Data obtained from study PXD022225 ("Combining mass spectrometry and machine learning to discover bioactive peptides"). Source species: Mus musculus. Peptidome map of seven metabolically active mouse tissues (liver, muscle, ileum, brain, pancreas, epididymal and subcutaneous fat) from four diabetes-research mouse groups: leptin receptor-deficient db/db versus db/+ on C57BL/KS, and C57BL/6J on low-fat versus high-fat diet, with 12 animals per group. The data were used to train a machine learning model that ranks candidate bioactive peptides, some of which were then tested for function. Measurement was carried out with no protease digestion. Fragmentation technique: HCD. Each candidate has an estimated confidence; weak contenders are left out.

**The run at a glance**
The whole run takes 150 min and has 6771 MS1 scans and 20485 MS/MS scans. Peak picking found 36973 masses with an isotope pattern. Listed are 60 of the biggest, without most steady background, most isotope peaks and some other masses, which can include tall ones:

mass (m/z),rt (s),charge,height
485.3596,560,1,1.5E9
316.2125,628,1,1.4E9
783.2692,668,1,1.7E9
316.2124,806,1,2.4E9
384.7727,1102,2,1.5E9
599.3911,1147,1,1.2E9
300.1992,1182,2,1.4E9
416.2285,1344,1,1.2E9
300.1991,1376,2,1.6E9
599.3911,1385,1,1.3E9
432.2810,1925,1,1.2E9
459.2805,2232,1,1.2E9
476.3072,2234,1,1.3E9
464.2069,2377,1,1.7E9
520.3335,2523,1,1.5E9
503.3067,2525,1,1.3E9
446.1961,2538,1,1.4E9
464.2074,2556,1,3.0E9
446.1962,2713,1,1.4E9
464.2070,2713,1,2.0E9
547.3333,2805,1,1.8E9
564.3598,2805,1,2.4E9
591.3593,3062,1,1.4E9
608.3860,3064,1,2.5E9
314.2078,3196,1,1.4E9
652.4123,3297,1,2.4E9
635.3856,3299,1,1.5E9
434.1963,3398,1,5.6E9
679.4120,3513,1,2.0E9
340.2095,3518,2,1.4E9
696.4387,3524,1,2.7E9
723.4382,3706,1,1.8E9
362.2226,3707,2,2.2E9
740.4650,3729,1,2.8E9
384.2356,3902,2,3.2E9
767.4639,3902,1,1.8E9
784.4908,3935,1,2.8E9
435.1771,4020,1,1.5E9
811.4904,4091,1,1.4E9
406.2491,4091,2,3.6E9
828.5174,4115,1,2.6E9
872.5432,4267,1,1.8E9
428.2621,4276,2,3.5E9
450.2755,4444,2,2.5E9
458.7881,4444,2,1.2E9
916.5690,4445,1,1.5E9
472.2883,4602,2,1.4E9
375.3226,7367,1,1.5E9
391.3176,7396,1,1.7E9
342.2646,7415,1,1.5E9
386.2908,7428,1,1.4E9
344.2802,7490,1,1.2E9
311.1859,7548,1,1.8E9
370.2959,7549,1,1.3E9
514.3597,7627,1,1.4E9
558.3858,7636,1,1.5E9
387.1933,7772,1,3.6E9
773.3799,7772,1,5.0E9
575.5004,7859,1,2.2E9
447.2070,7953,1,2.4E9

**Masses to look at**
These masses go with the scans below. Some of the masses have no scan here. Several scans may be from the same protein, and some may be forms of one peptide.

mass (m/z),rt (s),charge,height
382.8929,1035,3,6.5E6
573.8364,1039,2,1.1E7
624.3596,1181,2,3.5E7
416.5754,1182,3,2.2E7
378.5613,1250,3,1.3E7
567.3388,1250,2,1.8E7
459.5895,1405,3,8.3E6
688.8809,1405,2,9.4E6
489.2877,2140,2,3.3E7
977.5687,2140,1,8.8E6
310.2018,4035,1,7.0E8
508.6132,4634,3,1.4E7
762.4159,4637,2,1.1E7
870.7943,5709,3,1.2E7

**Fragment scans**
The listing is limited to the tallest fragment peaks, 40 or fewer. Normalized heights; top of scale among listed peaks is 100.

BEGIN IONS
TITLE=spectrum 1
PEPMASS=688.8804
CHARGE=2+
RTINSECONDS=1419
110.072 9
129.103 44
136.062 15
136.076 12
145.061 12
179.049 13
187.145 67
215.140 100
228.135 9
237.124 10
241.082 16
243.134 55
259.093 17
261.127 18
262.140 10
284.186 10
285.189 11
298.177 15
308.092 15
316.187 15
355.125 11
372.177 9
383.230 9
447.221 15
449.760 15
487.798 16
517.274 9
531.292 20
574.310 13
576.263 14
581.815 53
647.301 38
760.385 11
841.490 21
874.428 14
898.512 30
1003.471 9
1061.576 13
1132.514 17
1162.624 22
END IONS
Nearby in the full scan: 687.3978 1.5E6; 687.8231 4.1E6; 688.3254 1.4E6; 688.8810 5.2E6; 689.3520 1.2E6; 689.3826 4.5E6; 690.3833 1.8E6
First choice: TITYGPKVVRNE [90%]
Fragment ions: 215.140 b2, 187.145 a2, 581.815 y10++, 898.512 y8, 1162.624 y10, 841.490 y7, 531.292 y9++, 316.187 b3, 298.177 b3-H2O, 449.760 y8++, 1061.576 y9, 136.076 immonium Y, 517.274 y4

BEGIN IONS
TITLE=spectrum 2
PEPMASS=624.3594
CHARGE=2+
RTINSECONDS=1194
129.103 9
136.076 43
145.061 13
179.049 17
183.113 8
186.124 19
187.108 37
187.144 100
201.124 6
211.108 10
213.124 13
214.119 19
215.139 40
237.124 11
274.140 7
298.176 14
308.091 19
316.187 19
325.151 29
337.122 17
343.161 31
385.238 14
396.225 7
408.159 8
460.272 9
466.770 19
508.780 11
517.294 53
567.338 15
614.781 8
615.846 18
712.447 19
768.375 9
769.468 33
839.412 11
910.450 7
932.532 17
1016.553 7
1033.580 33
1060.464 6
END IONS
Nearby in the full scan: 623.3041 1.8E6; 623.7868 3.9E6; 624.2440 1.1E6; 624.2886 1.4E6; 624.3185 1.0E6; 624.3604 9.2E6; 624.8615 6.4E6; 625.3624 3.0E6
Compared with scan 1, the neutral mass is about 129.04 Da lighter. Recurring here: that scan's b2 and b3. Moved by the same mass, divided by the ion's charge: scan 1's y7 to 712.447 (y6 here), y8 to 769.468 (y7 here), y8++ to 385.238 (y7++ here), y9 to 932.532 (y8 here), y9++ to 466.770 (y8++ here).
First choice: TITYGPKVVRN [90%]
Fragment ions: 187.144 a2, 517.294 y9++, 136.076 immonium Y, 215.139 b2, 769.468 y7, 1033.580 y9, 466.770 y8++, 712.447 y6, 316.187 b3, 615.846 parent-NH3++, 932.532 y8, 298.176 b3-H2O, 385.238 y7++, 508.780 y9-NH3++, 1016.553 y9-NH3

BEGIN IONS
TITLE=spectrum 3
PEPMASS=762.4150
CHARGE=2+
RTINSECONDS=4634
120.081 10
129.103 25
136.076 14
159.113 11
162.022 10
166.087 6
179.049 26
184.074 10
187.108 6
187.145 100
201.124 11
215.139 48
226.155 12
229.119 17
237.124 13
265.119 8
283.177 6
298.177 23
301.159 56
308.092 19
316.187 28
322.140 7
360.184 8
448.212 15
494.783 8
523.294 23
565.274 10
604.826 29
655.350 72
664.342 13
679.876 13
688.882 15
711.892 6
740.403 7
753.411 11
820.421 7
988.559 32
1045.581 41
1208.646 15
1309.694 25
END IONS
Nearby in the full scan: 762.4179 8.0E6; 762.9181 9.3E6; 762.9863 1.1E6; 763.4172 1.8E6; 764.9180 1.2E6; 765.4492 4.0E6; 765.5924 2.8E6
Compared with scan 1, the neutral mass is about 147.07 Da heavier. Shared peaks include scan 1's b2 and b3. Shifted by that mass, divided by the ion's charge: scan 1's y4 to 664.342 (y5 here), y7 to 988.559 (y8 here), y8 to 1045.581 (y9 here), y8++ to 523.294 (y9++ here), y9 to 1208.646 (y10 here).
First choice: TITYGPKVVRNEF [99%]
Fragment ions: 187.145 a2, 655.350 y11++, 215.139 b2, 1045.581 y9, 988.559 y8, 604.826 y10++, 316.187 b3, 1309.694 y11, 298.177 b3-H2O, 523.294 y9++, 1208.646 y10, 136.076 immonium Y, 237.124 internal-TY-CO, 664.342 y5, 679.876 b12++, 226.155 internal-PK, 753.411 parent-H2O++, 565.274 y4, 120.081 immonium F, 494.783 y8++, 265.119 internal-TY, 322.140 internal-TYG, 166.087 y1, 711.892 y12++, 283.177 internal-GPK

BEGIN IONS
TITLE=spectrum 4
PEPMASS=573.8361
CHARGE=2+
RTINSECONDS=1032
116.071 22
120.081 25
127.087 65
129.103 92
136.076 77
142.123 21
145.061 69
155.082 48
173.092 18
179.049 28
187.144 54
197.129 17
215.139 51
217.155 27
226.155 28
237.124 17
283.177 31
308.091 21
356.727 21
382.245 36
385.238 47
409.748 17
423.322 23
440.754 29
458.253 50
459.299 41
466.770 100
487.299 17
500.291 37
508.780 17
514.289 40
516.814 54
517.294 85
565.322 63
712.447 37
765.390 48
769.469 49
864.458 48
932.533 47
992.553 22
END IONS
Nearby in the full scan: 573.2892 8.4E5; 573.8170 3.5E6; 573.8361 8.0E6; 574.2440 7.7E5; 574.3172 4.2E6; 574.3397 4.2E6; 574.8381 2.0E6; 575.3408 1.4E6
Relative to scan 2, the neutral mass is about 101.05 Da lighter. Recurring here: scan 2's y6, y7, y7++, y8, y8++ and y9++. Shifted by that mass: scan 2's b3 to 215.139 (b2 here).
First choice: ITYGPKVVRN [99%]
Fragment ions: 466.770 y8++, 517.294 y9++, 136.076 immonium Y, 127.087 internal-GP-CO, 565.322 parent-NH3++, 187.144 a2, 215.139 b2, 458.253 y8-NH3++, 769.469 y7, 155.082 internal-GP, 932.533 y8, 385.238 y7++, 712.447 y6, 382.245 internal-GPKV, 283.177 internal-GPK, 226.155 internal-PK, 356.727 y6++, 508.780 y9-NH3++, 197.129 b2-H2O, 487.299 y4

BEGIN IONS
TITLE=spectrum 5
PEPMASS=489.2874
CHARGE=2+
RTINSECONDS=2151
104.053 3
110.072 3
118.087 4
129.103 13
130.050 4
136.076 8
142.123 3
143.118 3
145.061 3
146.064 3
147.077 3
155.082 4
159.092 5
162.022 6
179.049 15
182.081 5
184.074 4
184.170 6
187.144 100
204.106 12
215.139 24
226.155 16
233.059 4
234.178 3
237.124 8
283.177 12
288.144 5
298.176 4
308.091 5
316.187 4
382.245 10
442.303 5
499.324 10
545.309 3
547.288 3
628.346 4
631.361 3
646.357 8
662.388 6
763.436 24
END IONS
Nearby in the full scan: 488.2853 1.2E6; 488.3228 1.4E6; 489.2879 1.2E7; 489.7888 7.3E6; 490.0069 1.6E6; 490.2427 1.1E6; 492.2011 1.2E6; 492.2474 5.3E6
Relative to scan 2, this peptide measures about 270.14 Da lighter. Recurring here: that scan's b2 and b3. Shifted by that mass: scan 2's y6 to 442.303 (y4 here), y7 to 499.324 (y5 here), y8 to 662.388 (y6 here), y9 to 763.436 (y7 here).
First choice: TITYGPKVV [99%]
Fragment ions: 187.144 a2, 763.436 y7, 215.139 b2, 226.155 internal-PK, 283.177 internal-GPK, 382.245 internal-GPKV, 499.324 y5, 136.076 immonium Y, 662.388 y6, 442.303 y4, 316.187 b3, 118.087 y1, 298.176 b3-H2O, 155.082 internal-GP

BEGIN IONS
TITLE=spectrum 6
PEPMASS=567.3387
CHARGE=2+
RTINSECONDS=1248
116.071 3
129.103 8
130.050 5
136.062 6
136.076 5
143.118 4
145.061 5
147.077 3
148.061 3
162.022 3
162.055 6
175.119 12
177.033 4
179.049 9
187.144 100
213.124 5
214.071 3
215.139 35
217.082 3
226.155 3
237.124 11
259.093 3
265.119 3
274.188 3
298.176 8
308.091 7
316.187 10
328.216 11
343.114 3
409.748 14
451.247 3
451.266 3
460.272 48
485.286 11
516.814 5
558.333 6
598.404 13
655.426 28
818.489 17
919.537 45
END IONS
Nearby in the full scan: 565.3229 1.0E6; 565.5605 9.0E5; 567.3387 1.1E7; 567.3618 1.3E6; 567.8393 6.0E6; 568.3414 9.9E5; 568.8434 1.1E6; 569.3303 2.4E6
Against scan 2, the neutral mass is about 114.04 Da lighter. The peaks in common include that scan's b2 and b3. Moved by the same mass, divided by the ion's charge: that scan's y6 to 598.404 (y5 here), y7 to 655.426 (y6 here), y7++ to 328.216 (y6++ here), y8 to 818.489 (y7 here), y8++ to 409.748 (y7++ here).
First choice: TITYGPKVVR [99%]
Fragment ions: 187.144 a2, 460.272 y8++, 919.537 y8, 215.139 b2, 655.426 y6, 818.489 y7, 409.748 y7++, 598.404 y5, 175.119 y1, 237.124 internal-TY-CO, 328.216 y6++, 316.187 b3, 298.176 b3-H2O, 558.333 parent-H2O++, 516.814 y9++, 136.076 immonium Y, 265.119 internal-TY, 226.155 internal-PK, 274.188 y2, 451.266 y8-H2O++

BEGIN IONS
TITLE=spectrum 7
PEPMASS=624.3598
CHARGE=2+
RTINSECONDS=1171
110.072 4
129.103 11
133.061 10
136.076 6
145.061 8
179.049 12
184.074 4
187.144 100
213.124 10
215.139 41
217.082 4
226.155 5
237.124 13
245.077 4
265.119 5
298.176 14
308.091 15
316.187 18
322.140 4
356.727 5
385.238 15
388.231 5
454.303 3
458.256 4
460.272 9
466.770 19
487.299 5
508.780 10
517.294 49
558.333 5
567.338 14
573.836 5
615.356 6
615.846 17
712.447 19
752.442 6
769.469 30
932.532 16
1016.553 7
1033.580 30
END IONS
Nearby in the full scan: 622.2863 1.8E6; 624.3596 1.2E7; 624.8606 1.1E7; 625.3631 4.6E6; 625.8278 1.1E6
The same precursor as scan 2 and at about the same time. Shared peaks include that scan's b3, y6, y7, y7++, y8, y8++, y9 and y9++.
First choice: TITYGPKVVRN [99%]
Fragment ions: 187.144 a2, 517.294 y9++, 215.139 b2, 1033.580 y9, 769.469 y7, 712.447 y6, 466.770 y8++, 316.187 b3, 615.846 parent-NH3++, 932.532 y8, 385.238 y7++, 298.176 b3-H2O, 237.124 internal-TY-CO, 508.780 y9-NH3++, 133.061 y1, 1016.553 y9-NH3, 752.442 y7-NH3, 136.076 immonium Y, 615.356 parent-H2O++, 573.836 y10++, 487.299 y4, 558.333 b10++, 388.231 y3, 226.155 internal-PK, 356.727 y6++, 265.119 internal-TY, 458.256 y8-NH3++, 322.140 internal-TYG

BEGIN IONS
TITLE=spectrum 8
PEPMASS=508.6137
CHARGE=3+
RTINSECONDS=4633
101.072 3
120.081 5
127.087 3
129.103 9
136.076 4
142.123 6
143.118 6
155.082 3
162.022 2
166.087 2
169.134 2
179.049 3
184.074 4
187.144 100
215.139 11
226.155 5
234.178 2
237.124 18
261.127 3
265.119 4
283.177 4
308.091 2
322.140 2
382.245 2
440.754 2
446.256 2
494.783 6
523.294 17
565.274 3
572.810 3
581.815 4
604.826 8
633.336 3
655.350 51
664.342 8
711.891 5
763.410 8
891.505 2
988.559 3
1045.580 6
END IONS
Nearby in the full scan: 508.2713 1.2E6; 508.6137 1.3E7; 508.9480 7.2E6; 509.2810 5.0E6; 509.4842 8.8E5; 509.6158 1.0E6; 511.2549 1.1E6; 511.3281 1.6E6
Same neutral mass as scan 3, at another charge and at about the same time. Shared peaks include scan 3's y5, y8, y8++, y9, y9++, y10++, y11++ and y12++.
First choice: TITYGPKVVRNEF [99%]
Fragment ions: 187.144 a2, 655.350 y11++, 237.124 internal-TY-CO, 523.294 y9++, 215.139 b2, 604.826 y10++, 664.342 y5, 763.410 y6, 1045.580 y9, 494.783 y8++, 120.081 immonium F, 711.891 y12++, 226.155 internal-PK, 136.076 immonium Y, 265.119 internal-TY, 283.177 internal-GPK, 988.559 y8, 565.274 y4, 155.082 internal-GP, 127.087 internal-GP-CO, 166.087 y1, 891.505 y7, 322.140 internal-TYG, 382.245 internal-GPKV, 446.256 y7++

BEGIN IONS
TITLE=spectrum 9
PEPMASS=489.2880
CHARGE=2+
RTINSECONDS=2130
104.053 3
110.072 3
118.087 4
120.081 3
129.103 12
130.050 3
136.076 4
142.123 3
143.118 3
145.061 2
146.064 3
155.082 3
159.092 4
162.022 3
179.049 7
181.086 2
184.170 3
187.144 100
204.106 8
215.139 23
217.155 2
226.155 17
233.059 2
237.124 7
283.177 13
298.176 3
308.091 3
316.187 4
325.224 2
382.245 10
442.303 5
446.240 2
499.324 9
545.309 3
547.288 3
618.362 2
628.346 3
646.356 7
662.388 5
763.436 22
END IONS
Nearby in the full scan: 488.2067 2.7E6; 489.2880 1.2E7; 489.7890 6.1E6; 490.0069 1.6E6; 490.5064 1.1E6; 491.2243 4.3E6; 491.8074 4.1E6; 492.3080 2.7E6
The same precursor as scan 5 and at about the same time. The peaks in common include scan 5's b2, b3, y1, y4, y5, y6 and y7.
First choice: TITYGPKVV [99%]
Fragment ions: 187.144 a2, 215.139 b2, 763.436 y7, 226.155 internal-PK, 283.177 internal-GPK, 382.245 internal-GPKV, 499.324 y5, 662.388 y6, 442.303 y4, 136.076 immonium Y, 118.087 y1, 316.187 b3, 298.176 b3-H2O, 155.082 internal-GP, 217.155 y2, 325.224 internal-PKV, 446.240 internal-YGPK

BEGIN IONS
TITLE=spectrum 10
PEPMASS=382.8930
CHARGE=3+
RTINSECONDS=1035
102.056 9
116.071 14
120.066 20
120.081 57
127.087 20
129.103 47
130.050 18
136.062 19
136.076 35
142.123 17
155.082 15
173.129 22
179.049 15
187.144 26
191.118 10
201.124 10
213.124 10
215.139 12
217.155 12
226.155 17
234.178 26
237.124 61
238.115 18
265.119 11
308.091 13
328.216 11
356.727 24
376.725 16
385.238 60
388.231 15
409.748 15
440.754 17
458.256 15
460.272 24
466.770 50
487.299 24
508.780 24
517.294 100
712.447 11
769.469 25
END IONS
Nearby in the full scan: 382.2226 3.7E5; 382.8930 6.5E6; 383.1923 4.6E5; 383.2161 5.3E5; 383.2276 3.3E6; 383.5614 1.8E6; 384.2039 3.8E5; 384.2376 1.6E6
Same neutral mass as scan 4, in a different charge state and at about the same time. Shared peaks include scan 4's b2, y4, y6, y6++, y7, y7++, y8++ and y9++.
First choice: ITYGPKVVRN [99%]
Fragment ions: 517.294 y9++, 237.124 internal-TY-CO, 385.238 y7++, 466.770 y8++, 136.076 immonium Y, 187.144 a2, 769.469 y7, 487.299 y4, 356.727 y6++, 508.780 y9-NH3++, 127.087 internal-GP-CO, 226.155 internal-PK, 376.725 y7-NH3++, 388.231 y3, 155.082 internal-GP, 458.256 y8-NH3++, 215.139 b2, 265.119 internal-TY, 712.447 y6

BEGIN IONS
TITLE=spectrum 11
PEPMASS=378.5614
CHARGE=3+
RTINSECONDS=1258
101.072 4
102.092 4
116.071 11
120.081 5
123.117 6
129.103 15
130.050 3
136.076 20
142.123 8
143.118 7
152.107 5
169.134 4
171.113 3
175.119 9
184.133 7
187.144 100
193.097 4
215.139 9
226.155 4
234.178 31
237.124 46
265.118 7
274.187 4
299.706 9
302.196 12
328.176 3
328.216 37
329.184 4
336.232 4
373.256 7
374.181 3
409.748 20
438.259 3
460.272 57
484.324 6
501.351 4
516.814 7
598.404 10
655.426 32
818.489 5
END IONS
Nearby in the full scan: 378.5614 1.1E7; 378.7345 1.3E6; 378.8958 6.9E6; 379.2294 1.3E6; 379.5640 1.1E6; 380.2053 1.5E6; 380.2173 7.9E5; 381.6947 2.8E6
The same neutral mass as scan 6, at another charge and at about the same time. Recurring here: scan 6's y2, y5, y6, y6++, y7, y7++, y8++ and y9++.
First choice: TITYGPKVVR [99%]
Fragment ions: 187.144 a2, 460.272 y8++, 237.124 internal-TY-CO, 328.216 y6++, 655.426 y6, 409.748 y7++, 136.076 immonium Y, 598.404 y5, 175.119 y1, 215.139 b2, 299.706 y5++, 265.118 internal-TY, 373.256 y3, 516.814 y9++, 484.324 y4-NH3, 818.489 y7, 501.351 y4, 274.187 y2, 226.155 internal-PK

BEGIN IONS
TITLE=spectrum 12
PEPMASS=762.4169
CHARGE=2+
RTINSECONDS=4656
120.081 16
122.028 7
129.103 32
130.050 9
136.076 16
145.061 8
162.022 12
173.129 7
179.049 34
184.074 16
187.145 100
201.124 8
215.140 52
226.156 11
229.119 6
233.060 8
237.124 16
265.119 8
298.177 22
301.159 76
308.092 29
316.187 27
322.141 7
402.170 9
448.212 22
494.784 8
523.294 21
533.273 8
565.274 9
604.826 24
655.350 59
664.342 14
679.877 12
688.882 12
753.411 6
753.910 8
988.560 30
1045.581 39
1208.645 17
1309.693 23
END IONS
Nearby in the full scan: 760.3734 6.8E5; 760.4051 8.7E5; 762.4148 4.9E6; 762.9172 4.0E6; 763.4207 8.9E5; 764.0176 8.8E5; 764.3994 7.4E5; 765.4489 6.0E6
The same neutral mass as scan 8, at another charge and at about the same time. The peaks in common include that scan's y4, y5, y8, y8++, y9, y9++, y10++ and y11++.
First choice: TITYGPKVVRNEF [99%]
Fragment ions: 187.145 a2, 655.350 y11++, 215.140 b2, 1045.581 y9, 988.560 y8, 316.187 b3, 604.826 y10++, 1309.693 y11, 298.177 b3-H2O, 523.294 y9++, 1208.645 y10, 120.081 immonium F, 237.124 internal-TY-CO, 136.076 immonium Y, 664.342 y5, 679.877 b12++, 226.156 internal-PK, 565.274 y4, 753.910 parent-NH3++, 494.784 y8++, 265.119 internal-TY, 322.141 internal-TYG, 753.411 parent-H2O++

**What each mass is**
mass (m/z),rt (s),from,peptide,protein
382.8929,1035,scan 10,ITYGPKVVRN,Fabp1
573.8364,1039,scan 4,ITYGPKVVRN,Fabp1
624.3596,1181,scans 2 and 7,TITYGPKVVRN,Fabp1
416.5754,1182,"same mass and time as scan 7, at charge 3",TITYGPKVVRN,Fabp1
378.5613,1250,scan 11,TITYGPKVVR,Fabp1
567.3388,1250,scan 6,TITYGPKVVR,Fabp1
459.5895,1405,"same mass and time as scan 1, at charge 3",TITYGPKVVRNE,Fabp1
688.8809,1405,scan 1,TITYGPKVVRNE,Fabp1
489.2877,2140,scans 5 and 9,TITYGPKVV,Fabp1
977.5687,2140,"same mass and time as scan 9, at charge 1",TITYGPKVV,Fabp1
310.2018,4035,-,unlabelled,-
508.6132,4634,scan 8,TITYGPKVVRNEF,Fabp1
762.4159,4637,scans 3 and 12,TITYGPKVVRNEF,Fabp1
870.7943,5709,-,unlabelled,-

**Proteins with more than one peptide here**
- Scans 1, 2, 3, 4, 5, 6, 7, 8, 9, 10, 11 and 12: 6 peptides of Fatty acid-binding protein, liver (Fabp1, P12710). These scans cover residues 51-63 of its 127 residues.